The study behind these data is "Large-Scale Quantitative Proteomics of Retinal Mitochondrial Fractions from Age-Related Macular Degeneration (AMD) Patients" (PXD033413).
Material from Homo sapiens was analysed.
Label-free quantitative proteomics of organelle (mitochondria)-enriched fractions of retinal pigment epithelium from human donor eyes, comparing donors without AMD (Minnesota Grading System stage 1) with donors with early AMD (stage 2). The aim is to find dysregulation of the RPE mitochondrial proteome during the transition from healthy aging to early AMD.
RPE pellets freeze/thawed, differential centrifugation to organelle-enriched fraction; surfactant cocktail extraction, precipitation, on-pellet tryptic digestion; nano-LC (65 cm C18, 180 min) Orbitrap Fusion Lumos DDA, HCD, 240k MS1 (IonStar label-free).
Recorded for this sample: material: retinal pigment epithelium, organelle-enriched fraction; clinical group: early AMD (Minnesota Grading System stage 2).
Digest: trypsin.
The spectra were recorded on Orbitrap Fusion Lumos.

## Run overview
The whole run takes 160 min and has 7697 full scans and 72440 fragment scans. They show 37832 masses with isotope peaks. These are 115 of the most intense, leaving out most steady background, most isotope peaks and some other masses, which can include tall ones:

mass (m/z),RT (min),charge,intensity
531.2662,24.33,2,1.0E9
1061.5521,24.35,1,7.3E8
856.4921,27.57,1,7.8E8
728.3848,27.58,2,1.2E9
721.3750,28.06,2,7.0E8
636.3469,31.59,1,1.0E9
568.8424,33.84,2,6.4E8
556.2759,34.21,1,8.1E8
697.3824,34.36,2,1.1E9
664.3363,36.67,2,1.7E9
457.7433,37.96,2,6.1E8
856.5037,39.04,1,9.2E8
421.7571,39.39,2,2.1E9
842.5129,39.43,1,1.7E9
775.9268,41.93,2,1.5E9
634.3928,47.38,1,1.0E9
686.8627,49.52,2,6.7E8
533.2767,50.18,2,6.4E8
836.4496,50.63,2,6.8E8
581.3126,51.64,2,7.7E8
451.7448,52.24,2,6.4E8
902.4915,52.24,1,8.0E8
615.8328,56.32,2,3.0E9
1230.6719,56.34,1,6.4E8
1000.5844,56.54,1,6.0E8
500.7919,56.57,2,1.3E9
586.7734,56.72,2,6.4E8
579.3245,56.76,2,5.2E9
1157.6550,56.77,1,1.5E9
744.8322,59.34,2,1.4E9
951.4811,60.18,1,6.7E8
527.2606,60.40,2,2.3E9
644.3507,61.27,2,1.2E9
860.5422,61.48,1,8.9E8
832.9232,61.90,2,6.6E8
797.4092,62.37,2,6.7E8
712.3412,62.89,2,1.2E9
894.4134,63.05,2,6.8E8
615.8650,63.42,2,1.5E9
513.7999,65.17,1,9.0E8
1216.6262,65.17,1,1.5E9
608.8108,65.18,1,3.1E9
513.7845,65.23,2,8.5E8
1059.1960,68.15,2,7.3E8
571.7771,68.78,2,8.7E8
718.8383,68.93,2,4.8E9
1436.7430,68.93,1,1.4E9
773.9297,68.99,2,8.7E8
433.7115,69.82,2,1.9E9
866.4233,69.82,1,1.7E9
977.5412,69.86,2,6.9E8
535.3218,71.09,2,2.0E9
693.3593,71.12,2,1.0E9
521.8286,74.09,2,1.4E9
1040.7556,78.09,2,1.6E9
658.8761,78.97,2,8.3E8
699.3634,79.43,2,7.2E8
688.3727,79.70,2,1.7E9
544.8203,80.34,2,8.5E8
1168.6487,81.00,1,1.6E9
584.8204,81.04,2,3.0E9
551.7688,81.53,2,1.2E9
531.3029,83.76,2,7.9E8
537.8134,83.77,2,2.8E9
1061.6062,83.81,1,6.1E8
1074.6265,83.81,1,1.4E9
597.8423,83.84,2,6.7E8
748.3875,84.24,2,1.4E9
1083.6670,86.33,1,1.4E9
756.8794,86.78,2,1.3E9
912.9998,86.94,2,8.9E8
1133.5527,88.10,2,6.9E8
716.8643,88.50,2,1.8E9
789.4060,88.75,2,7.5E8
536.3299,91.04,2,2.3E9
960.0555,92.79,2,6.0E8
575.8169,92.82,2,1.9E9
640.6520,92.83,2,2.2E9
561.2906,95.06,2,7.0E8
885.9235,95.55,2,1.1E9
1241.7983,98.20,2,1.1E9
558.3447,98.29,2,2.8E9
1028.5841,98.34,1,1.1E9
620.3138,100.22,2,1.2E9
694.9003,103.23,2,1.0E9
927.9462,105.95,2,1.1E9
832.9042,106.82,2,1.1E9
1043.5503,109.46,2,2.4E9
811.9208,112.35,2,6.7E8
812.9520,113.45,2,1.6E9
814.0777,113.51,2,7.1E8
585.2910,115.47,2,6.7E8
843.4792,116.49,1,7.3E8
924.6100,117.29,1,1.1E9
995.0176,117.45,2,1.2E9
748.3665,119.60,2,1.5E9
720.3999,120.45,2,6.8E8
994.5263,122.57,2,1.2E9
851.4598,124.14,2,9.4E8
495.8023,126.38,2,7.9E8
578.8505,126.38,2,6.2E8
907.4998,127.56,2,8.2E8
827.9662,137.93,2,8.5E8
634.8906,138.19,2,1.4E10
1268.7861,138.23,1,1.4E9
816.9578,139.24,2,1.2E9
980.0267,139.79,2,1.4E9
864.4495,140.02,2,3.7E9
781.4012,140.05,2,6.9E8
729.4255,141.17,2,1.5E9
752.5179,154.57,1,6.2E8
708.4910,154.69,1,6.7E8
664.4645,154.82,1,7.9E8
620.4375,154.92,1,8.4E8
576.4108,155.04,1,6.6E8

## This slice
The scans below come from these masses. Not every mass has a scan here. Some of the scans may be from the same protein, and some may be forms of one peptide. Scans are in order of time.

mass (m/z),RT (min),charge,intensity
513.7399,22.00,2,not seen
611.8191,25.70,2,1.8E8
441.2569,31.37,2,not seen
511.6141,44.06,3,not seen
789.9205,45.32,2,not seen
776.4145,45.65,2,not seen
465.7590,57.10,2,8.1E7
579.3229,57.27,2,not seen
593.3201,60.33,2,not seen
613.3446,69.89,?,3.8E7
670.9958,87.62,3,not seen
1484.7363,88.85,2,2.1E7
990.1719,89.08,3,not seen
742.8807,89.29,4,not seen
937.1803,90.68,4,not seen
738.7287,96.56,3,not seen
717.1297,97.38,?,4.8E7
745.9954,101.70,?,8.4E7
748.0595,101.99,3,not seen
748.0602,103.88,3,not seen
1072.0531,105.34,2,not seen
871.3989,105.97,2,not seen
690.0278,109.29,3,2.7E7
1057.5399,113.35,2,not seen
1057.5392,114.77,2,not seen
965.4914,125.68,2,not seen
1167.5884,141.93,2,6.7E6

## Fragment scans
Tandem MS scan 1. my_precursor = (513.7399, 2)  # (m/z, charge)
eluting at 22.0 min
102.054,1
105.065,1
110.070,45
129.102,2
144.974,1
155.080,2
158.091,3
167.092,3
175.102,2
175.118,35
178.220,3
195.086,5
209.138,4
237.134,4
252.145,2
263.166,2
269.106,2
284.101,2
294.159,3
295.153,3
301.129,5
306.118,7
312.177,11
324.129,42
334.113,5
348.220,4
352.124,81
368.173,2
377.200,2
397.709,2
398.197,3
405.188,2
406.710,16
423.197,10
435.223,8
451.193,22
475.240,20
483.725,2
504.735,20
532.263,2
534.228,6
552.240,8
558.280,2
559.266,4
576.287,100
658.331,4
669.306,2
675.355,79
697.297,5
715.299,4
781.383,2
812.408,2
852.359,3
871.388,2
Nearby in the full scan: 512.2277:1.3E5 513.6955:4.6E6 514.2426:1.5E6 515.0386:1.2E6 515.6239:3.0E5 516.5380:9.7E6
Labelled peaks: 175.118 = y1, 312.177 = y2, 475.240 = y3, 576.287 = y4, 675.355 = y5, 812.408 = y6, 406.710 = y6^2+, 435.223 = y7^2+, 352.124 = b3, 451.193 = b4, 552.240 = b5, 715.299 = b6, 852.359 = b7, 158.091 = y1-NH3, 295.153 = y2-NH3, 558.280 = y4-H2O, 559.266 = y4-NH3, 658.331 = y5-NH3, 397.709 = y6-H2O^2+, 398.197 = y6-NH3^2+, 334.113 = b3-H2O, 534.228 = b5-H2O, 697.297 = b6-H2O, 324.129 = a3, 423.197 = a4, 504.735 = p-H2O^2+, 167.092 = internal-GH-CO, 195.086 = internal-GH, 209.138 = internal-HV-CO, 237.134 = internal-HV, 301.129 = internal-YH, 102.054 = imm E, 110.070 = imm H
What it could be: {"(fo)-EGHVTYHR": "90%"}
Protein: Retinoid isomerohydrolase (RPE65, Q16518)

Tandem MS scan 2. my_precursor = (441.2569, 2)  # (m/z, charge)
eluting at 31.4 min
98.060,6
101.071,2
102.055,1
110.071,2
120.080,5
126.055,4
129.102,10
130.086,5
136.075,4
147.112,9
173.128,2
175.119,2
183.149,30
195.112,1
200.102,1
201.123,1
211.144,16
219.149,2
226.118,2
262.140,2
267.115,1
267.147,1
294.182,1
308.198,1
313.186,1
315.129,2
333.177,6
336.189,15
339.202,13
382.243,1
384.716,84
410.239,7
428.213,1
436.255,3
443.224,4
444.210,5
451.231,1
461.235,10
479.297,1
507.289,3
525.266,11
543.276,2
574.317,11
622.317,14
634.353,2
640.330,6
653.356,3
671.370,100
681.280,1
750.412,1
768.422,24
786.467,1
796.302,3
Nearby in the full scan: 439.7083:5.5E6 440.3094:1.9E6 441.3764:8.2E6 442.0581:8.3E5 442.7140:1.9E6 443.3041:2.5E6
Labelled peaks: 147.112 = y1, 262.140 = y2, 333.177 = y3, 461.235 = y4, 574.317 = y5, 671.370 = y6, 336.189 = y6^2+, 768.422 = y7, 384.716 = y7^2+, 211.144 = b2, 308.198 = b3, 129.102 = y1-H2O, 130.086 = y1-NH3, 443.224 = y4-H2O, 444.210 = y4-NH3, 653.356 = y6-H2O, 750.412 = y7-H2O, 183.149 = a2, 195.112 = internal-PP, 200.102 = internal-QA, 313.186 = internal-LQA, 315.129 = internal-QAD, 339.202 = internal-PLQ, 410.239 = internal-PLQA, 428.213 = internal-LQAD, 436.255 = internal-PPLQ, 507.289 = internal-PPLQA, 525.266 = internal-PLQAD, 622.317 = internal-PPLQAD, 101.071 = imm Q
What it could be: {"IPPLQADK": "99%"}
Protein: Retinoid isomerohydrolase (RPE65, Q16518)

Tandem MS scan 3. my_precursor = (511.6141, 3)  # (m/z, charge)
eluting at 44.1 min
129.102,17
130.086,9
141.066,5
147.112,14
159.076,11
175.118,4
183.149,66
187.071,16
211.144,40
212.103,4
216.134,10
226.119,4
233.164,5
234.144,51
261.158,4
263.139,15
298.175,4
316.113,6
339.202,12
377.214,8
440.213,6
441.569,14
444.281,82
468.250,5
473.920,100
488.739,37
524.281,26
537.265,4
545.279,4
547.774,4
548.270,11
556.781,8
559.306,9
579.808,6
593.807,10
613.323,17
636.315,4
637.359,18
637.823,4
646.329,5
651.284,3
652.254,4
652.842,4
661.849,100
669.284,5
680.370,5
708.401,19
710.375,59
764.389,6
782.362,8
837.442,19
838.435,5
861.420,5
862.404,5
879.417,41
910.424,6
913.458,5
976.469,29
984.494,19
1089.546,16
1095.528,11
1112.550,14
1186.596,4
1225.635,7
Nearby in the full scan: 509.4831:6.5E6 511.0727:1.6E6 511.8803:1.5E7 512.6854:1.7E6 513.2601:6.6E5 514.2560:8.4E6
Against scan 2, the neutral mass is about 651.32 Da heavier. The peaks in common include scan 2's b2 and y1. Moved by the same mass, divided by the ion's charge: that scan's y2 to 913.458 (y8 here), y3 to 984.494 (y9 here), y4 to 1112.550 (y10 here), y5 to 1225.635 (y11 here), y6^2+ to 661.849 (y12^2+ here).
Labelled peaks: 147.112 = y1, 234.144 = y2, 444.281 = y4, 559.306 = y5, 913.458 = y8, 984.494 = y9, 1112.550 = y10, 556.781 = y10^2+, 1225.635 = y11, 613.323 = y11^2+, 661.849 = y12^2+, 441.569 = y12^3+, 710.375 = y13^2+, 473.920 = y13^3+, 211.144 = b2, 1089.546 = b10, 545.279 = b10^2+, 1186.596 = b11, 593.807 = b11^2+, 129.102 = y1-H2O, 130.086 = y1-NH3, 216.134 = y2-H2O, 1095.528 = y10-NH3, 547.774 = y10-H2O^2+, 548.270 = y10-NH3^2+, 652.842 = y12-H2O^2+, 183.149 = a2, 226.119 = internal-D(-h2o)K, 298.175 = internal-PIS, 339.202 = internal-PLQ
What it could be: {"IPPLQAD(-h2o)KEDPISK": "80%", "IPPLQADKE(-h2o)DPISK": "5%"}
The fragments leave the site open.
Protein: Retinoid isomerohydrolase (RPE65, Q16518)

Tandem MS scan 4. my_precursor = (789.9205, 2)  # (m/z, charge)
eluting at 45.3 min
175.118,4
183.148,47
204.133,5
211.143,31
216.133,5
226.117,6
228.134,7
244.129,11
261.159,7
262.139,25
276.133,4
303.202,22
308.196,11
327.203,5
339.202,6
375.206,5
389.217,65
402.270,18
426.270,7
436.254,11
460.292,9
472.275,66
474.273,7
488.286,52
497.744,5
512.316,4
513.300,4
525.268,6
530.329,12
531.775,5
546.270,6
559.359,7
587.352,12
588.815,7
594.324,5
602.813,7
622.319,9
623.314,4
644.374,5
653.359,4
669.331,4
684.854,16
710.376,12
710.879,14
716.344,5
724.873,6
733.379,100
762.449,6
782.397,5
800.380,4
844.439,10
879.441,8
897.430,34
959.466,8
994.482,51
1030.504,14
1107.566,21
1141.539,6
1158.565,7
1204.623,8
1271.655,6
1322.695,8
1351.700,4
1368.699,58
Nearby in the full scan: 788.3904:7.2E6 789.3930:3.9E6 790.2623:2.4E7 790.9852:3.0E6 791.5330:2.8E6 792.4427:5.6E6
Relative to scan 2, this peptide measures about 697.33 Da heavier. Shared peaks include that scan's b2 and b3. Shifted by that mass: that scan's y1 to 844.439 (y7 here), y2 to 959.466 (y8 here), y3 to 1030.504 (y9 here), y4 to 1158.565 (y10 here), y5 to 1271.655 (y11 here).
Labelled peaks: 262.139 = y2, 472.275 = y4, 716.344 = y6, 844.439 = y7, 959.466 = y8, 1030.504 = y9, 1158.565 = y10, 1271.655 = y11, 1368.699 = y12, 684.854 = y12^2+, 733.379 = y13^2+, 211.143 = b2, 308.196 = b3, 1107.566 = b10, 1204.623 = b11, 602.813 = b11^2+, 244.129 = y2-H2O, 1141.539 = y10-NH3, 183.148 = a2, 339.202 = internal-PLQ, 436.254 = internal-PPLQ, 525.268 = internal-PLQAD, 622.319 = internal-PPLQAD, 653.359 = internal-PLQADK
What it could be: {"IPPLQADKEDPIS(fo)K": "90%"}
Protein: Retinoid isomerohydrolase (RPE65, Q16518)

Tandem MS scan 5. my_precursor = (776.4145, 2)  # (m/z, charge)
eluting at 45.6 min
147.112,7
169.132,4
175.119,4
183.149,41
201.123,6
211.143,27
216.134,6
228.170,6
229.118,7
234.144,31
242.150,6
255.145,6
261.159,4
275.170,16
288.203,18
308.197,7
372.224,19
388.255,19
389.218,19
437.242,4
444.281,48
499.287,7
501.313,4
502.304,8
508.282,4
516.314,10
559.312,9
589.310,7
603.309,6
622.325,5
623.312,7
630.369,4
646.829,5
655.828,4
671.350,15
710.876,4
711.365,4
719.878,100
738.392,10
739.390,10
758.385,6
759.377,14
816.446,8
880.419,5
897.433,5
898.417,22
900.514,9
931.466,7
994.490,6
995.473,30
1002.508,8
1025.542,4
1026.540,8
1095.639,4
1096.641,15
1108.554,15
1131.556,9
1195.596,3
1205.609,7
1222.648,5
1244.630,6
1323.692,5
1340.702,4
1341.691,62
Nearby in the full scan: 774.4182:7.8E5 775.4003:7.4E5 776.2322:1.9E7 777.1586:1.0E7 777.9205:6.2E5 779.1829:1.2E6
Compared with scan 4, the neutral mass is about 27.01 Da lighter. Recurring here: that scan's b2 and b3. Shifted by that mass, divided by the ion's charge: that scan's y10 to 1131.556, y11 to 1244.630, y12 to 1341.691, y12^2+ to 671.350, y13^2+ to 719.878.
Labelled peaks: 147.112 = y1, 234.144 = y2, 444.281 = y4, 559.312 = y5, 816.446 = y7, 931.466 = y8, 1002.508 = y9, 1131.556 = y10, 1244.630 = y11, 1341.691 = y12, 671.350 = y12^2+, 719.878 = y13^2+, 211.143 = b2, 308.197 = b3, 1108.554 = b10, 1205.609 = b11, 603.309 = b11^2+, 216.134 = y2-H2O, 1323.692 = y12-H2O, 710.876 = y13-H2O^2+, 711.365 = y13-NH3^2+, 183.149 = a2, 201.123 = internal-IS, 437.242 = internal-PPLQ(deam)
What it could be: {"IPPLQ(deam)ADKEDPISK": "99%"}
Protein: Retinoid isomerohydrolase (RPE65, Q16518)

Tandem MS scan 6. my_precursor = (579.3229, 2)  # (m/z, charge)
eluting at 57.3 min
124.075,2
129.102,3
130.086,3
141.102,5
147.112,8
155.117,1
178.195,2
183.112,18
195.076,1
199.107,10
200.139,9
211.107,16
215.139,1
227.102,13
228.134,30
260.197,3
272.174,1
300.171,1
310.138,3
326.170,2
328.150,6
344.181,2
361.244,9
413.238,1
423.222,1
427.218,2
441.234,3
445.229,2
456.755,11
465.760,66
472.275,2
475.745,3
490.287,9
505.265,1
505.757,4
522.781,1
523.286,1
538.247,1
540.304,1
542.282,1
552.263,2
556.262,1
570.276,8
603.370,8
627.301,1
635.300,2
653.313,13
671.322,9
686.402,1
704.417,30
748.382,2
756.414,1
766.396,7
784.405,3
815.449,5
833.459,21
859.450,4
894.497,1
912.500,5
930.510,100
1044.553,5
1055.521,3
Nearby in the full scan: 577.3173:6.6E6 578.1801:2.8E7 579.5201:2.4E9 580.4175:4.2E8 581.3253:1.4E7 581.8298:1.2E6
Labelled peaks: 147.112 = y1, 260.197 = y2, 361.244 = y3, 490.287 = y4, 603.370 = y5, 704.417 = y6, 833.459 = y7, 930.510 = y8, 465.760 = y8^2+, 1044.553 = y9, 522.781 = y9^2+, 228.134 = b2, 129.102 = y1-H2O, 130.086 = y1-NH3, 472.275 = y4-H2O, 686.402 = y6-H2O, 815.449 = y7-H2O, 912.500 = y8-H2O, 456.755 = y8-H2O^2+, 211.107 = b2-NH3, 538.247 = b5-NH3, 200.139 = a2, 199.107 = internal-PE-CO, 215.139 = internal-TL, 227.102 = internal-PE, 310.138 = internal-PET-H2O, 326.170 = internal-ETL-H2O, 328.150 = internal-PET, 344.181 = internal-ETL, 441.234 = internal-PETL, 445.229 = internal-TLET, 570.276 = internal-PETLE, 671.322 = internal-PETLET, 523.286 = y9^2+ M+1
What it could be: {"INPETLETIK": "99%"}
Protein: Retinoid isomerohydrolase (RPE65, Q16518)

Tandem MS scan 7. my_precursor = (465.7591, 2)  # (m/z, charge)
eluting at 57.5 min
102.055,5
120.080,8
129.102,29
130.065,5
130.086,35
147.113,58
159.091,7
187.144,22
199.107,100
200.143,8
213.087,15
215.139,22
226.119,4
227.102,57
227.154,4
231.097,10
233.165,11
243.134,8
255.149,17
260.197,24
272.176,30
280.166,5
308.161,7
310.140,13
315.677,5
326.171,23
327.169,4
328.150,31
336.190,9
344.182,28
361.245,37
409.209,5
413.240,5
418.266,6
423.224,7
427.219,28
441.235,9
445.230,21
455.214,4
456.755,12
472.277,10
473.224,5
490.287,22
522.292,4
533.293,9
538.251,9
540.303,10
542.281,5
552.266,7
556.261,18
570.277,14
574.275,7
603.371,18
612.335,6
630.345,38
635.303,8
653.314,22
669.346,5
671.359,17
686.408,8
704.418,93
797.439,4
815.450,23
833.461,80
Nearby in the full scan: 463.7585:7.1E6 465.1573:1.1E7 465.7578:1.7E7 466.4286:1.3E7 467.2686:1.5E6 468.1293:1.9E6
Against scan 6, the neutral mass is about 227.13 Da lighter. Shared peaks include that scan's y1, y2, y3, y4, y5, y6 and y7.
Labelled peaks: 147.113 = y1, 260.197 = y2, 361.245 = y3, 490.287 = y4, 603.371 = y5, 704.418 = y6, 833.461 = y7, 227.102 = b2, 328.150 = b3, 441.235 = b4, 570.277 = b5, 129.102 = y1-H2O, 130.086 = y1-NH3, 472.277 = y4-H2O, 686.408 = y6-H2O, 815.450 = y7-H2O, 310.140 = b3-H2O, 423.224 = b4-H2O, 552.266 = b5-H2O, 653.314 = b6-H2O, 199.107 = a2, 413.240 = a4, 542.281 = a5, 456.755 = p-H2O^2+, 187.144 = internal-TL-CO, 213.087 = internal-ET-H2O, 215.139 = internal-TL, 231.097 = internal-ET, 243.134 = internal-LE, 326.171 = internal-ETL-H2O, 344.182 = internal-ETL, 445.230 = internal-TLET, 473.224 = internal-ETLE, 102.055 = imm E
What it could be: {"PETLETIK": "99%"}
Protein: Retinoid isomerohydrolase (RPE65, Q16518)

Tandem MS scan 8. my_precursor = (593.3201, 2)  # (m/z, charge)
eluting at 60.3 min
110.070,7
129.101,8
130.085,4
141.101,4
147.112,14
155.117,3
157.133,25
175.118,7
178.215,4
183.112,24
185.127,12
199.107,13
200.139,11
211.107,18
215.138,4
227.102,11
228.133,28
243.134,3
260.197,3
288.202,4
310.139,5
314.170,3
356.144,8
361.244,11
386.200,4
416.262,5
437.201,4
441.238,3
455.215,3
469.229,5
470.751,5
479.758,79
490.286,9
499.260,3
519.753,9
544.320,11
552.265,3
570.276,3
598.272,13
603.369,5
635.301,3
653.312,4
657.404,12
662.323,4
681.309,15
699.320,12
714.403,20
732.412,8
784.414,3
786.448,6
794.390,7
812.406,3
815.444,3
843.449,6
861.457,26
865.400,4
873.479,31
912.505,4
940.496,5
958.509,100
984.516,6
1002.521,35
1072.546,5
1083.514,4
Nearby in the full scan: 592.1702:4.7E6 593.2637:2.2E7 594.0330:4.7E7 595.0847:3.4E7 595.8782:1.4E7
Compared with scan 6, the neutral mass is about 27.99 Da heavier. Shared peaks include scan 6's b2, y1, y2, y3, y4 and y5. Moved by the same mass, divided by the ion's charge: that scan's y6 to 732.412, y7 to 861.457, y8 to 958.509, y8^2+ to 479.758, y9 to 1072.546.
Labelled peaks: 147.112 = y1, 260.197 = y2, 361.244 = y3, 490.286 = y4, 603.369 = y5, 732.412 = y6, 861.457 = y7, 958.509 = y8, 479.758 = y8^2+, 1072.546 = y9, 228.133 = b2, 129.101 = y1-H2O, 130.085 = y1-NH3, 714.403 = y6-H2O, 843.449 = y7-H2O, 940.496 = y8-H2O, 470.751 = y8-H2O^2+, 211.107 = b2-NH3, 437.201 = b4-NH3, 200.139 = a2, 199.107 = internal-PE-CO, 215.138 = internal-TI, 227.102 = internal-PE, 243.134 = internal-T(fo)L, 356.144 = internal-PET(fo), 469.229 = internal-PET(fo)L, 598.272 = internal-PET(fo)LE, 699.320 = internal-PET(fo)LET
What it could be: {"INPET(fo)LETIK": "90%"}
Protein: Retinoid isomerohydrolase (RPE65, Q16518)

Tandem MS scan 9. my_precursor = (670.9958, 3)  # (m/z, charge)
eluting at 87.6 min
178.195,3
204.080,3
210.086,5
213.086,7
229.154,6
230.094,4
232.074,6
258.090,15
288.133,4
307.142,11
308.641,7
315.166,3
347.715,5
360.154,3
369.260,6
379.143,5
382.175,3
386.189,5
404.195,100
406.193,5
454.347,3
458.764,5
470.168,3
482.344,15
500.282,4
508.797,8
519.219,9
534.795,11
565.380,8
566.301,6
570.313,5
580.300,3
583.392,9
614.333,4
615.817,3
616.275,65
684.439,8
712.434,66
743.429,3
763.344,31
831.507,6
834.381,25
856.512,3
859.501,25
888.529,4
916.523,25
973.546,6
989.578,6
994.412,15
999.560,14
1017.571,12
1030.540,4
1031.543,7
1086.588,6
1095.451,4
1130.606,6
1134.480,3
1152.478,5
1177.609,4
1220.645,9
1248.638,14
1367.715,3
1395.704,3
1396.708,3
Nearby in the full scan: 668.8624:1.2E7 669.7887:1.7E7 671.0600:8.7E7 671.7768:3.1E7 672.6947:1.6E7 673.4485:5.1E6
Labelled peaks: 307.142 = y2, 404.195 = y3, 519.219 = y4, 616.275 = y5, 308.641 = y5^2+, 763.344 = y6, 382.175 = y6^2+, 834.381 = y7, 994.412 = y8, 1095.451 = y9, 1152.478 = y10, 369.260 = b3, 482.344 = b4, 583.392 = b5, 712.434 = b6, 859.501 = b7, 916.523 = b8, 458.764 = b8^2+, 1017.571 = b9, 1177.609 = b10, 1248.638 = b11, 1395.704 = b12, 565.380 = b5-H2O, 347.715 = b6-H2O^2+, 999.560 = b9-H2O, 500.282 = b9-H2O^2+, 580.300 = b10-H2O^2+, 615.817 = b11-H2O^2+, 454.347 = a4, 684.439 = a6, 831.507 = a7, 888.529 = a8, 989.578 = a9, 1220.645 = a11, 1367.715 = a12, 204.080 = internal-C(cam)A-CO, 213.086 = internal-PD, 230.094 = internal-PC(cam)-CO, 232.074 = internal-C(cam)A, 258.090 = internal-PC(cam), 360.154 = internal-FPD, 379.143 = internal-C(cam)AF, 470.168 = internal-PDPC(cam), 1396.708 = b12 M+1
What it could be: {"RIVITEFGTC(cam)AFPDPC(cam)K": "99%"}
Protein: Retinoid isomerohydrolase (RPE65, Q16518)

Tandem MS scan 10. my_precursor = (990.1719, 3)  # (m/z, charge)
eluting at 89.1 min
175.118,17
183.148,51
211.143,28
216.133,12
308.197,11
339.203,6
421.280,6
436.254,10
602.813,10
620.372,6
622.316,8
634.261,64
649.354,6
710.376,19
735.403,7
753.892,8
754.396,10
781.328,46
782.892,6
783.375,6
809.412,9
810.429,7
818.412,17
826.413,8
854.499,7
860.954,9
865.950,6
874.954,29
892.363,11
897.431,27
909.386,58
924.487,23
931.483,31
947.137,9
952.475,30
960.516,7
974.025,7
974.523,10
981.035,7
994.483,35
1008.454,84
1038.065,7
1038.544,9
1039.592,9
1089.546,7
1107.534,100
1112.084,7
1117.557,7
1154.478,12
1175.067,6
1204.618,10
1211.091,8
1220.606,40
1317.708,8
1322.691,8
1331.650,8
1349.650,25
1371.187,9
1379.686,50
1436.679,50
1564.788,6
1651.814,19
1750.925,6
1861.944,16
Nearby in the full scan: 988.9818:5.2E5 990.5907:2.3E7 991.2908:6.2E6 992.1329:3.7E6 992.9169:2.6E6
Against scan 2, the neutral mass is about 2086.99 Da heavier. Shared peaks include scan 2's b2 and b3. Shifted by that mass, divided by the ion's charge: scan 2's y6^2+ to 1379.686 (y24^2+ here).
Labelled peaks: 175.118 = y1, 634.261 = y5, 781.328 = y6, 909.386 = y7, 1008.454 = y8, 1220.606 = y10, 1349.650 = y11, 1436.679 = y12, 1564.788 = y13, 782.892 = y13^2+, 1651.814 = y14, 826.413 = y14^2+, 1861.944 = y16, 1117.557 = y19^2+, 1175.067 = y20^2+, 1379.686 = y24^2+, 952.475 = y25^3+, 211.143 = b2, 308.197 = b3, 421.280 = b4, 620.372 = b6, 735.403 = b7, 1204.618 = b11, 602.813 = b11^2+, 1317.708 = b12, 810.429 = b15^2+, 874.954 = b16^2+, 981.035 = b18^2+, 892.363 = y7-NH3, 1331.650 = y11-H2O, 974.523 = b9-H2O, 1089.546 = b10-H2O, 865.950 = b16-H2O^2+, 183.148 = a2, 216.133 = internal-SK, 339.203 = internal-PLQ, 436.254 = internal-PPLQ, 622.316 = internal-PPLQAD
What it could be: {"IPPLQADKEDPISKSEIVVQFPC(cam)SDR": "99%"}
Protein: Retinoid isomerohydrolase (RPE65, Q16518)

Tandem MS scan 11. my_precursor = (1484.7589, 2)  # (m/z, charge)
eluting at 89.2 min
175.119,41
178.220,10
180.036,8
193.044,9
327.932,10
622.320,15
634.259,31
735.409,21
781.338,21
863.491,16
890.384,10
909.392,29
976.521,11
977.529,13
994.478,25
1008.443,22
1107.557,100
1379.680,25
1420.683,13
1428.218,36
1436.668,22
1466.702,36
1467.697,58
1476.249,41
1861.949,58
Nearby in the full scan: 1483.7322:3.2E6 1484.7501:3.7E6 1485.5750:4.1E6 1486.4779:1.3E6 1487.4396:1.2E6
Same neutral mass as scan 10, in a different charge state and at about the same time. Recurring here: that scan's y1, y5, y6, y7, y8, y12, y16 and y24^2+.
Labelled peaks: 175.119 = y1, 634.259 = y5, 781.338 = y6, 909.392 = y7, 1008.443 = y8, 1436.668 = y12, 1861.949 = y16, 1379.680 = y24^2+, 1428.218 = y25^2+, 735.409 = b7, 863.491 = b8, 1107.557 = b10, 1476.249 = p-NH3^2+, 622.320 = internal-PPLQAD
What it could be: {"IPPLQADKEDPISKSEIVVQFPC(cam)SDR": "90%"}
Protein: Retinoid isomerohydrolase (RPE65, Q16518)

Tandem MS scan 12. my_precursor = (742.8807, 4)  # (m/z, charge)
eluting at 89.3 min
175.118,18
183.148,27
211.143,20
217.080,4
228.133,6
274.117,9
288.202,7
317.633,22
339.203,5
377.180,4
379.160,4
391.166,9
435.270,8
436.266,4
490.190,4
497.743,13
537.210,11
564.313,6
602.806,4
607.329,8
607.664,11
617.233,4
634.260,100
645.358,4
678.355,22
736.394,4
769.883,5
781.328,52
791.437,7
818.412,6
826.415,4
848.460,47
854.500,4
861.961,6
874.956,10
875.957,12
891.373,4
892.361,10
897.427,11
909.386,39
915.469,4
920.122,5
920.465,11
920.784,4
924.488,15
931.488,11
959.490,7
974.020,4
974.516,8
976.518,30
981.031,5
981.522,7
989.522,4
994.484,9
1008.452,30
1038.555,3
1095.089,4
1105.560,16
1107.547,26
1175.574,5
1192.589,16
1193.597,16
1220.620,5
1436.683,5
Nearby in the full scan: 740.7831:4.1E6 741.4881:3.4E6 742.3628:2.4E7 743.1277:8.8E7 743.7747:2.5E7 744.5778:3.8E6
The same neutral mass as scan 10, at another charge and at about the same time. Shared peaks include that scan's y1, y5, y6, y7, y8, y10, y12 and y14^2+.
Labelled peaks: 175.118 = y1, 377.180 = y3, 537.210 = y4, 634.260 = y5, 317.633 = y5^2+, 781.328 = y6, 391.166 = y6^2+, 909.386 = y7, 1008.452 = y8, 1220.620 = y10, 1436.683 = y12, 826.415 = y14^2+, 920.122 = y24^3+, 211.143 = b2, 1107.547 = b10, 602.806 = b11^2+, 874.956 = b16^2+, 931.488 = b17^2+, 981.031 = b18^2+, 617.233 = y5-NH3, 891.373 = y7-H2O, 892.361 = y7-NH3, 974.516 = b9-H2O, 183.148 = a2, 217.080 = internal-SE, 228.133 = internal-VQ, 339.203 = internal-PLQ
What it could be: {"IPPLQADKEDPISKSEIVVQFPC(cam)SDR": "99%"}
Protein: Retinoid isomerohydrolase (RPE65, Q16518)
Further peaks fit a co-eluting peptide: GSFSEQGINEFLR, charge 2, m/z 742.36; its peaks: 288.202 = y2, 379.160 = b4, 435.270 = y3, 564.313 = y4, 678.355 = y5, 791.437 = y6, 848.460 = y7, 976.518 = y8, 1105.560 = y9, 1192.589 = y10

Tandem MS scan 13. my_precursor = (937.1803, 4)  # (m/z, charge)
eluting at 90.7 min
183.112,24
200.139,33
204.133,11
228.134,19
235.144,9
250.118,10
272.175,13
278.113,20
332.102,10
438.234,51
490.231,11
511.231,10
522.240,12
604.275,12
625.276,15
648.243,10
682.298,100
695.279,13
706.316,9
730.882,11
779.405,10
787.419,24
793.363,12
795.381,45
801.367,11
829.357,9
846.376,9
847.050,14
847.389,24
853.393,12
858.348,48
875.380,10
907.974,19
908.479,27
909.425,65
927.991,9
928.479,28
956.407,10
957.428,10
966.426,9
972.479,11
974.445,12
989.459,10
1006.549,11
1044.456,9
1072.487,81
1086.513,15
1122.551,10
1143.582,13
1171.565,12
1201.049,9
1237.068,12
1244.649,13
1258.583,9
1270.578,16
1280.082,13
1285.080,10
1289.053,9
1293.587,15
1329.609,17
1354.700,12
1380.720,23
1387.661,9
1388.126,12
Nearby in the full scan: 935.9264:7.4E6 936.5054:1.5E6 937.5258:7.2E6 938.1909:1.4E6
Labelled peaks: 204.133 = y2, 511.231 = y4, 625.276 = y5, 682.298 = y6, 795.381 = y7, 909.425 = y8, 1072.487 = y9, 1171.565 = y10, 1329.609 = y12, 1086.513 = y19^2+, 1293.587 = y24^2+, 228.134 = b2, 438.234 = b4, 875.380 = b7, 974.445 = b8, 1285.080 = y24-NH3^2+, 695.279 = b6-NH3, 858.348 = b7-NH3, 957.428 = b8-NH3, 1044.456 = b9-NH3, 847.389 = b16-H2O^2+, 200.139 = a2, 250.118 = internal-NY-CO, 278.113 = internal-NY, 332.102 = internal-GNC(cam), 706.316 = internal-PHIEND
What it could be: {"QVD(-h2o)LC(cam)NYVSVNGATAHPHIENDGTVYNIGNC(cam)FGK": "35%"}
Protein: Retinoid isomerohydrolase (RPE65, Q16518), if the peptide is right

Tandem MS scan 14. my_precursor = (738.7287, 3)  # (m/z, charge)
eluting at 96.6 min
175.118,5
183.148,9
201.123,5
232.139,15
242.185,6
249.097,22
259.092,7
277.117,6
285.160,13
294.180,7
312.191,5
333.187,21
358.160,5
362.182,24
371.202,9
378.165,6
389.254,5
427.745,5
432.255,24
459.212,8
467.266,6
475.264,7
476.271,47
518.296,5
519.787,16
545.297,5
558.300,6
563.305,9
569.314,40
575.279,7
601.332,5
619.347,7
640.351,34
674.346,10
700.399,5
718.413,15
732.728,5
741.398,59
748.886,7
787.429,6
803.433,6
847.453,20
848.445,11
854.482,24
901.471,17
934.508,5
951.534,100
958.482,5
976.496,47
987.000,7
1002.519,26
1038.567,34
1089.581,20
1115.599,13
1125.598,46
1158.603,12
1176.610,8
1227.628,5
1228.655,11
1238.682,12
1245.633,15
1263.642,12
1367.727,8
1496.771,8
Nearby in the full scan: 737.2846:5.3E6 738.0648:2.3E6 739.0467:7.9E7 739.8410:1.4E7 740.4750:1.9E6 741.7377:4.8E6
Labelled peaks: 175.118 = y1, 232.139 = y2, 333.187 = y3, 432.255 = y4, 569.314 = y5, 285.160 = y5^2+, 640.351 = y6, 741.398 = y7, 371.202 = y7^2+, 854.482 = y8, 427.745 = y8^2+, 951.534 = y9, 476.271 = y9^2+, 1038.567 = y10, 519.787 = y10^2+, 1125.598 = y11, 563.305 = y11^2+, 1238.682 = y12, 1367.727 = y13, 1496.771 = y14, 748.886 = y14^2+, 987.000 = y18^2+, 242.185 = b2, 389.254 = b3, 518.296 = b4, 619.347 = b5, 718.413 = b6, 847.453 = b7, 976.496 = b8, 1089.581 = b9, 545.297 = b9^2+, 1176.610 = b10, 1263.642 = b11, 934.508 = y9-NH3, 467.266 = y9-H2O^2+, 601.332 = b5-H2O, 700.399 = b6-H2O, 958.482 = b8-H2O, 1158.603 = b10-H2O, 1245.633 = b11-H2O, 732.728 = p-H2O^3+, 201.123 = internal-TV, 259.092 = internal-EE, 277.117 = internal-FE, 294.180 = internal-PLT-H2O, 312.191 = internal-PLT, 358.160 = internal-VEE, 378.165 = internal-FET
What it could be: {"KLFETVEELSSPLTAHVTGR": "99%"}
Protein: Retinoid isomerohydrolase (RPE65, Q16518)

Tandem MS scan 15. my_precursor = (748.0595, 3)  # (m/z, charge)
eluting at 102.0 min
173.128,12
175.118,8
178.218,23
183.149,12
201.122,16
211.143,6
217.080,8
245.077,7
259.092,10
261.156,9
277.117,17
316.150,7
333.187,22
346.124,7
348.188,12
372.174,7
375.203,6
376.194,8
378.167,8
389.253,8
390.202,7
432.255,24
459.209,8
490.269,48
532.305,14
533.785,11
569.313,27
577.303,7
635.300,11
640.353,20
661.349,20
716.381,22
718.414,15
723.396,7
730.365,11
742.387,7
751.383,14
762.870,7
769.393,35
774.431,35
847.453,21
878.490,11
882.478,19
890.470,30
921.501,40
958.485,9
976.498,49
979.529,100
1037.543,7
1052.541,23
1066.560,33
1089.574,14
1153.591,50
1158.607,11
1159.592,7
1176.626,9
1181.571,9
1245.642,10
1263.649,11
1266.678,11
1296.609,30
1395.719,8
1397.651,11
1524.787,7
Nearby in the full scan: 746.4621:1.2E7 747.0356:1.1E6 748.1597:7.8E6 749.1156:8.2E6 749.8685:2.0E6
Compared with scan 14, the neutral mass is about 27.99 Da heavier. The peaks in common include that scan's b8, b9, b11, y1, y3, y4, y5 and y6. Shifted by that mass, divided by the ion's charge: scan 14's y7 to 769.393, y8 to 882.478, y9 to 979.529, y9^2+ to 490.269, y10 to 1066.560.
Labelled peaks: 175.118 = y1, 333.187 = y3, 432.255 = y4, 569.313 = y5, 640.353 = y6, 769.393 = y7, 882.478 = y8, 979.529 = y9, 490.269 = y9^2+, 1066.560 = y10, 533.785 = y10^2+, 1153.591 = y11, 577.303 = y11^2+, 1266.678 = y12, 1395.719 = y13, 389.253 = b3, 718.414 = b6, 847.453 = b7, 976.498 = b8, 1089.574 = b9, 1263.649 = b11, 751.383 = y7-H2O, 376.194 = y7-H2O^2+, 958.485 = b8-H2O, 1158.607 = b10-H2O, 1159.592 = b10-NH3, 1245.642 = b11-H2O, 742.387 = p-NH3^3+, 173.128 = internal-TV-CO, 183.149 = internal-PL-CO, 201.122 = internal-TV, 211.143 = internal-PL, 259.092 = internal-EE, 277.117 = internal-FE, 372.174 = internal-EEL, 378.167 = internal-FET, 390.202 = internal-LFE, 459.209 = internal-ETVE
What it could be: {"KLFETVEELSSPLT(fo)AHVTGR": "90%"}
Protein: Retinoid isomerohydrolase (RPE65, Q16518)

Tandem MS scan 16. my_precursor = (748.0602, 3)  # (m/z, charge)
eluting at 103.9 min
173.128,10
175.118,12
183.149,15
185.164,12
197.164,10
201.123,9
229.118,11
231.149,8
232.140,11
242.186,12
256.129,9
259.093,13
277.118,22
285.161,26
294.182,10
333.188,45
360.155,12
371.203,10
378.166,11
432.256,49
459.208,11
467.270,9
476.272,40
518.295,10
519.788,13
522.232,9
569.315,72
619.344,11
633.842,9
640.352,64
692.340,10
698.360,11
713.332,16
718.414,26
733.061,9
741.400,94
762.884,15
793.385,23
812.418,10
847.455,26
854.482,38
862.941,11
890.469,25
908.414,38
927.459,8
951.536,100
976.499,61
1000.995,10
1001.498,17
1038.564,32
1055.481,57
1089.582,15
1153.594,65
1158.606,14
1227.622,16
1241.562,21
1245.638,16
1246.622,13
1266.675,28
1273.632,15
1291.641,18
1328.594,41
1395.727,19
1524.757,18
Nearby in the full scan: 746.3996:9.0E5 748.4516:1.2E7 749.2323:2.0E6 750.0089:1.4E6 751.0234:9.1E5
Same precursor as scan 15, but 2 min later. A modification may sit on another residue here, which would move the fragments between the two sites. Recurring here: that scan's y1, y3, y4, y5, y6, y11, y12 and y13.
Labelled peaks: 175.118 = y1, 232.140 = y2, 333.188 = y3, 432.256 = y4, 569.315 = y5, 285.161 = y5^2+, 640.352 = y6, 741.400 = y7, 371.203 = y7^2+, 854.482 = y8, 951.536 = y9, 476.272 = y9^2+, 1038.564 = y10, 519.788 = y10^2+, 1153.594 = y11, 1266.675 = y12, 633.842 = y12^2+, 1395.727 = y13, 698.360 = y13^2+, 1524.757 = y14, 762.884 = y14^2+, 812.418 = y15^2+, 862.941 = y16^2+, 927.459 = y17^2+, 1000.995 = y18^2+, 242.186 = b2, 518.295 = b4, 619.344 = b5, 718.414 = b6, 847.455 = b7, 976.499 = b8, 1089.582 = b9, 1291.641 = b11, 467.270 = y9-H2O^2+, 1273.632 = b11-H2O, 173.128 = internal-TV-CO, 201.123 = internal-TV, 229.118 = internal-VE, 259.093 = internal-EE, 277.118 = internal-FE, 360.155 = internal-FET-H2O, 378.166 = internal-FET, 459.208 = internal-ETVE, 1001.498 = y18^2+ M+1
What it could be: {"KLFETVEELS(fo)SPLTAHVTGR": "90%"}
Protein: Retinoid isomerohydrolase (RPE65, Q16518)

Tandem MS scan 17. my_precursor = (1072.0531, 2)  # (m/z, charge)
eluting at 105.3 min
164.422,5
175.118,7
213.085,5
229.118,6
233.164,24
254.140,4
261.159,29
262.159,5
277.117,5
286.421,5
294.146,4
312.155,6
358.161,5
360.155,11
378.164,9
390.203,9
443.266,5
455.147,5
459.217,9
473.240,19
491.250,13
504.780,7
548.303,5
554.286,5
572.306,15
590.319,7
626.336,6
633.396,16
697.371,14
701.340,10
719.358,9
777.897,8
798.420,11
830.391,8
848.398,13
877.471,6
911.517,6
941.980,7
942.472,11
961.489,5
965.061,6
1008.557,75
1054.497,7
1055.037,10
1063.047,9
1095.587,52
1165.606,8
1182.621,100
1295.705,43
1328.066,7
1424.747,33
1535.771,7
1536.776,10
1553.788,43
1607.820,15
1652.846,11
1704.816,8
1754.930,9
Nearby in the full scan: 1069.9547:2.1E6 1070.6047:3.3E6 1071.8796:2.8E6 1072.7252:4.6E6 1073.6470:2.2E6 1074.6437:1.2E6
Labelled peaks: 175.118 = y1, 626.336 = y5, 697.371 = y6, 798.420 = y7, 911.517 = y8, 1008.557 = y9, 504.780 = y9^2+, 1095.587 = y10, 548.303 = y10^2+, 1182.621 = y11, 1295.705 = y12, 1424.747 = y13, 1553.788 = y14, 1652.846 = y15, 941.980 = y17^2+, 261.159 = b2, 390.203 = b3, 491.250 = b4, 590.319 = b5, 719.358 = b6, 848.398 = b7, 961.489 = b8, 1165.606 = y11-NH3, 1535.771 = y14-H2O, 1536.776 = y14-NH3, 473.240 = b4-H2O, 572.306 = b5-H2O, 701.340 = b6-H2O, 830.391 = b7-H2O, 233.164 = a2, 1063.047 = p-H2O^2+, 229.118 = internal-VE, 277.117 = internal-FE, 358.161 = internal-VEE, 360.155 = internal-FET-H2O, 378.164 = internal-FET
What it could be: {"LFETVEELSSPLTAH(cam)VTGR": "70%"}
Protein: Retinoid isomerohydrolase (RPE65, Q16518), if the peptide is right

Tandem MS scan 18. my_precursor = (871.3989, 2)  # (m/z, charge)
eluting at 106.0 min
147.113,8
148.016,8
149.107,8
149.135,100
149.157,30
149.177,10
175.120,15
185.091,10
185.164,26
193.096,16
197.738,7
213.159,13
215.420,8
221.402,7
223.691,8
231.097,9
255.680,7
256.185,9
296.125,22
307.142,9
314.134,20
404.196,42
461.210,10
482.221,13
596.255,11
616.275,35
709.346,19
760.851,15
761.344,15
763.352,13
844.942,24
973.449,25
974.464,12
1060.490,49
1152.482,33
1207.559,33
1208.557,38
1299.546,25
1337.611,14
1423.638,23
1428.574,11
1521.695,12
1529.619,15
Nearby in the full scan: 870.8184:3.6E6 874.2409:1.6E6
Against scan 9, the neutral mass is about 269.18 Da lighter. Shared peaks include that scan's y2, y3, y5, y6 and y10. Moved by the same mass: that scan's b4 to 213.159 (b2 here).
Labelled peaks: 147.113 = y1, 307.142 = y2, 404.196 = y3, 616.275 = y5, 763.352 = y6, 1152.482 = y10, 1299.546 = y11, 1428.574 = y12, 1529.619 = y13, 213.159 = b2, 185.164 = a2
What it could be: {"VITEFGTC(cam)AFPDPC(cam)K": "99%"}
Protein: Retinoid isomerohydrolase (RPE65, Q16518)

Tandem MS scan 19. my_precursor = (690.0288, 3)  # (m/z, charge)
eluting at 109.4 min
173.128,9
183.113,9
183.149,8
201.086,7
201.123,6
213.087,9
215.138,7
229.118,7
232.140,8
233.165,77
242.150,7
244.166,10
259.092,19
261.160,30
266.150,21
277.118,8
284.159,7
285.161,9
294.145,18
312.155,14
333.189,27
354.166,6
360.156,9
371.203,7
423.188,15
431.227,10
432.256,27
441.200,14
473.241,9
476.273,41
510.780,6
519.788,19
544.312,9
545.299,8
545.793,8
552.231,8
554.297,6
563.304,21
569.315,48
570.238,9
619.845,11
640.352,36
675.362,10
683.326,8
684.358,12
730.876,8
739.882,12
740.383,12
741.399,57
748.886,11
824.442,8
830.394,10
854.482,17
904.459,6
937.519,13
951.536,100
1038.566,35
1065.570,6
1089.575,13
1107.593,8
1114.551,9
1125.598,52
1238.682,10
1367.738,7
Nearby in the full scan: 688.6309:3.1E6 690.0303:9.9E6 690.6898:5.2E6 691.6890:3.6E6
Relative to scan 14, the neutral mass is about 146.10 Da lighter. Recurring here: scan 14's y9^2+, y10, y10^2+, y11, y11^2+, y12, y13 and y14^2+. Moved by the same mass: that scan's b5 to 473.241 (b4 here), b8 to 830.394 (b7 here).
Labelled peaks: 232.140 = y2, 333.189 = y3, 432.256 = y4, 569.315 = y5, 285.161 = y5^2+, 640.352 = y6, 741.399 = y7, 371.203 = y7^2+, 854.482 = y8, 951.536 = y9, 476.273 = y9^2+, 1038.566 = y10, 519.788 = y10^2+, 1125.598 = y11, 563.304 = y11^2+, 1238.682 = y12, 619.845 = y12^2+, 1367.738 = y13, 748.886 = y14^2+, 904.459 = y17^2+, 261.160 = b2, 473.241 = b4, 830.394 = b7, 510.780 = y10-H2O^2+, 1107.593 = y11-H2O, 675.362 = y13-H2O^2+, 739.882 = y14-H2O^2+, 554.297 = b5-H2O, 233.165 = a2, 173.128 = internal-LS-CO, 183.113 = internal-T(-h2o)V, 201.123 = internal-LS, 213.087 = internal-ET(-h2o), 215.138 = internal-LT, 229.118 = internal-VE, 259.092 = internal-EE, 277.118 = internal-FE, 294.145 = internal-ET(-h2o)V-H2O, 312.155 = internal-ET(-h2o)V, 360.156 = internal-FET(-h2o), 441.200 = internal-ET(-h2o)VE, 740.383 = y14-H2O^2+ M+1
What it could be: {"LFET(-h2o)VEELSSPLTAHVTGR": "65%", "LFE(-h2o)TVEELSSPLTAHVTGR": "15%"}
The fragments leave the site open.
Protein: Retinoid isomerohydrolase (RPE65, Q16518), if the peptide is right

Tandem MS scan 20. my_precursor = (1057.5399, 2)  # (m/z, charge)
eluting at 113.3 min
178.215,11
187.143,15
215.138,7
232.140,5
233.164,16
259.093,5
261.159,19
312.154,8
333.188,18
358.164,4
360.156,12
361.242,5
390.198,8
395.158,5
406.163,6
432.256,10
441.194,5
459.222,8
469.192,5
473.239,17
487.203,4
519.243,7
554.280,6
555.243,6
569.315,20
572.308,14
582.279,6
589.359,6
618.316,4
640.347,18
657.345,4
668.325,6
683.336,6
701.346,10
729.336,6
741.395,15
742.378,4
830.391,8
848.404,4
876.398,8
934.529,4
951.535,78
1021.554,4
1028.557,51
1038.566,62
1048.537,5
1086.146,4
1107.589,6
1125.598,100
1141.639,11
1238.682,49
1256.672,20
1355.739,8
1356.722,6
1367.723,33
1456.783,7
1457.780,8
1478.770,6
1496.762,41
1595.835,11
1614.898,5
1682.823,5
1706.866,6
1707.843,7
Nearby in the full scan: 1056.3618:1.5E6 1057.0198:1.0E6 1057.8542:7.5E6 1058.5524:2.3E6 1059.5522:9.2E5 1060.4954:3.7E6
Relative to scan 15, the neutral mass is about 128.09 Da lighter. Recurring here: scan 15's y3, y4, y5 and y6. Moved by the same mass: scan 15's b3 to 261.159 (b2 here).
Labelled peaks: 232.140 = y2, 333.188 = y3, 432.256 = y4, 569.315 = y5, 640.347 = y6, 741.395 = y7, 951.535 = y9, 1038.566 = y10, 1125.598 = y11, 1238.682 = y12, 1367.723 = y13, 1496.762 = y14, 1595.835 = y15, 261.159 = b2, 390.198 = b3, 519.243 = b4, 618.316 = b5, 876.398 = b7, 1682.823 = b15, 1107.589 = y11-H2O, 1706.866 = y16-H2O, 1707.843 = y16-NH3, 233.164 = a2, 848.404 = a7, 1048.537 = p-H2O^2+, 187.143 = internal-LT-CO, 215.138 = internal-LT, 259.093 = internal-ET(fo), 406.163 = internal-FET(fo), 487.203 = internal-ET(fo)VE
What it could be: {"LFET(fo)VEELSSPLTAHVTGR": "90%"}
Protein: Retinoid isomerohydrolase (RPE65, Q16518)

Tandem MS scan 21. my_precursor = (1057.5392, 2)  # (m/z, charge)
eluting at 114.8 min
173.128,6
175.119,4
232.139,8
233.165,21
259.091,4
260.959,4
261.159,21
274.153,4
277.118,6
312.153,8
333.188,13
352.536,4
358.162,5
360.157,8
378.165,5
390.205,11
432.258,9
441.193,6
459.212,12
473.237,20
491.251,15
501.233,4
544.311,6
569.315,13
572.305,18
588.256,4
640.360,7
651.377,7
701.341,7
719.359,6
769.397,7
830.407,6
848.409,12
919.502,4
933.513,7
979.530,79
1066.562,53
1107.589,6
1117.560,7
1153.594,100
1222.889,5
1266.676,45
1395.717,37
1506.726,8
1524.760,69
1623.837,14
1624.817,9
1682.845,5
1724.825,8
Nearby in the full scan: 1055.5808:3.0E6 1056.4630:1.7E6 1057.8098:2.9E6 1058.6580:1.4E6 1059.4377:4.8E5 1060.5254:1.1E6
Same precursor as scan 20. A modification may sit on another residue here, which would move the fragments between the two sites. The peaks in common include that scan's b2, b3, b15, y2, y3, y4, y5 and y6.
Labelled peaks: 175.119 = y1, 232.139 = y2, 333.188 = y3, 432.258 = y4, 569.315 = y5, 640.360 = y6, 769.397 = y7, 979.530 = y9, 1066.562 = y10, 1153.594 = y11, 1266.676 = y12, 1395.717 = y13, 1524.760 = y14, 1623.837 = y15, 261.159 = b2, 390.205 = b3, 491.251 = b4, 719.359 = b6, 848.409 = b7, 1682.845 = b15, 473.237 = b4-H2O, 572.305 = b5-H2O, 701.341 = b6-H2O, 233.165 = a2, 259.091 = internal-EE, 277.118 = internal-FE, 358.162 = internal-VEE, 360.157 = internal-FET-H2O, 378.165 = internal-FET
What it could be: {"LFETVEELSSPLT(fo)AHVTGR": "90%"}
Protein: Retinoid isomerohydrolase (RPE65, Q16518)

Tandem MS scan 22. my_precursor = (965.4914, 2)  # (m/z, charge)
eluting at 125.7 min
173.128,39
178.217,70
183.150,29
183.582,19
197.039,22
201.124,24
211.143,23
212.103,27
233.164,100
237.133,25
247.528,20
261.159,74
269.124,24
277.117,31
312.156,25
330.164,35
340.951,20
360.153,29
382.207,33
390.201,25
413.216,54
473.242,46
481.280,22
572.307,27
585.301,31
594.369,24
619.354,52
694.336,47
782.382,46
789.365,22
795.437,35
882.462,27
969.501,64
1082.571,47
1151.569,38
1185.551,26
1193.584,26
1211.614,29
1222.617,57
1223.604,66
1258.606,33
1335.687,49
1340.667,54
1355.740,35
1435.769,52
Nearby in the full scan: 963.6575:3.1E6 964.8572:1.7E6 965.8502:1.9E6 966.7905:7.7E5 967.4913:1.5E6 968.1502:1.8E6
Compared with scan 21, this peptide measures about 184.10 Da lighter. The peaks in common include scan 21's b2 and b3. Shifted by that mass: scan 21's y7 to 585.301 (y6 here), y9 to 795.437 (y8 here), y10 to 882.462 (y9 here), y11 to 969.501 (y10 here), y12 to 1082.571 (y11 here).
Labelled peaks: 413.216 = y4, 585.301 = y6, 795.437 = y8, 882.462 = y9, 969.501 = y10, 1082.571 = y11, 1211.614 = y12, 1340.667 = y13, 261.159 = b2, 390.201 = b3, 473.242 = b4-H2O, 572.307 = b5-H2O, 233.164 = a2, 312.156 = internal-ETV-H2O, 330.164 = internal-ETV, 619.354 = internal-PLTAHV
What it could be: {"LFETVEELSSPLTAHVTG": "99%"}
Protein: Retinoid isomerohydrolase (RPE65, Q16518)

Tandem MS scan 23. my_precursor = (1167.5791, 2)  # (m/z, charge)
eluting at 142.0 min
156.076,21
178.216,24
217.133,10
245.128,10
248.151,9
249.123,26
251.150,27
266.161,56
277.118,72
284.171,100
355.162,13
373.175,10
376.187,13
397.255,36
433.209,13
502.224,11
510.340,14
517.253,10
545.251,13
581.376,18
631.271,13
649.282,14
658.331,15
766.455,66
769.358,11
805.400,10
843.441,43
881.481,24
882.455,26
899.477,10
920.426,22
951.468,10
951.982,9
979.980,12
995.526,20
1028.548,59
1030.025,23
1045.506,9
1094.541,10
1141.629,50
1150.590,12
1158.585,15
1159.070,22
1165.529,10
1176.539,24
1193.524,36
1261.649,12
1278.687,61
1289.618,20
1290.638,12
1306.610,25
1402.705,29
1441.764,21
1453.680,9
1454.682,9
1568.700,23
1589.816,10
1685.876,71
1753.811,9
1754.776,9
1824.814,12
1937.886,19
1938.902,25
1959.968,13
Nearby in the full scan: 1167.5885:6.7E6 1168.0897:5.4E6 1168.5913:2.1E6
Labelled peaks: 284.171 = y2, 397.255 = y3, 510.340 = y4, 581.376 = y5, 766.455 = y7, 881.481 = y8, 1028.548 = y9, 1141.629 = y10, 1278.687 = y11, 1441.764 = y12, 1685.876 = y14, 843.441 = y14^2+, 951.468 = y16^2+, 979.980 = y17^2+, 277.118 = b2, 376.187 = b3, 433.209 = b4, 649.282 = b6, 1193.524 = b10, 1306.610 = b11, 1453.680 = b12, 1568.700 = b13, 1824.814 = b16, 1937.886 = b17, 266.161 = y2-H2O, 502.224 = b5-H2O, 631.271 = b6-H2O, 249.123 = a2, 1165.529 = a10, 1158.585 = p-H2O^2+, 1159.070 = p-NH3^2+, 217.133 = internal-PF-CO, 245.128 = internal-PF, 251.150 = internal-HL, 545.251 = internal-PFYH, 658.331 = internal-PFYHL, 805.400 = internal-PFYHLF, 1454.682 = b12 M+1, 1938.902 = b17 M+1
What it could be: {"FEVGSEPFYHLFDGQALLHK": "99%"}
Protein: Retinoid isomerohydrolase (RPE65, Q16518)

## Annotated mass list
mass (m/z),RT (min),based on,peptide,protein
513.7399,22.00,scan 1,(fo)-EGHVTYHR,RPE65
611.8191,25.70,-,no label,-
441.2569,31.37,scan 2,IPPLQADK,RPE65
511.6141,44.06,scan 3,IPPLQAD(-h2o)KEDPISK (site uncertain),RPE65
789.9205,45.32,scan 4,IPPLQADKEDPIS(fo)K,RPE65
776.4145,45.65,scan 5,IPPLQ(deam)ADKEDPISK,RPE65
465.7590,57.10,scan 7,PETLETIK,RPE65
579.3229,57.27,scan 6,INPETLETIK,RPE65
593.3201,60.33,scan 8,INPET(fo)LETIK,RPE65
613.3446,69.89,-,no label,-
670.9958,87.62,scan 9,RIVITEFGTC(cam)AFPDPC(cam)K,RPE65
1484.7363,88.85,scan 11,IPPLQADKEDPISKSEIVVQFPC(cam)SDR,RPE65
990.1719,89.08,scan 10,IPPLQADKEDPISKSEIVVQFPC(cam)SDR,RPE65
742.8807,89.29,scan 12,IPPLQADKEDPISKSEIVVQFPC(cam)SDR,RPE65
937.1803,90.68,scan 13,QVD(-h2o)LC(cam)NYVSVNGATAHPHIENDGTVYNIGNC(cam)FGK (only a guess),"RPE65, if the peptide is right"
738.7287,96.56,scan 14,KLFETVEELSSPLTAHVTGR,RPE65
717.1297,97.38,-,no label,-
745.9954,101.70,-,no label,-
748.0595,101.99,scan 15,KLFETVEELSSPLT(fo)AHVTGR,RPE65
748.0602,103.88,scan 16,KLFETVEELS(fo)SPLTAHVTGR,RPE65
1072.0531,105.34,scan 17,LFETVEELSSPLTAH(cam)VTGR (uncertain),"RPE65, if the peptide is right"
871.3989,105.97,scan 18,VITEFGTC(cam)AFPDPC(cam)K,RPE65
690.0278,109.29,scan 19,LFET(-h2o)VEELSSPLTAHVTGR (uncertain),"RPE65, if the peptide is right"
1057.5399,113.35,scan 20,LFET(fo)VEELSSPLTAHVTGR,RPE65
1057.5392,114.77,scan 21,LFETVEELSSPLT(fo)AHVTGR,RPE65
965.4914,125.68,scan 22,LFETVEELSSPLTAHVTG,RPE65
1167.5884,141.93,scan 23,FEVGSEPFYHLFDGQALLHK,RPE65

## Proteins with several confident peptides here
- Scans 1, 2, 3, 4, 5, 6, 7, 8, 9, 10, 11, 12, 14, 15, 16, 18, 20, 21, 22 and 23: 12 peptides of Retinoid isomerohydrolase (RPE65, Q16518). These scans cover residues 14-33, 50-69, 74-81, 97-113, 155-164 and 209-234 of its 533 residues. Scans 13, 17 and 19 may belong here too.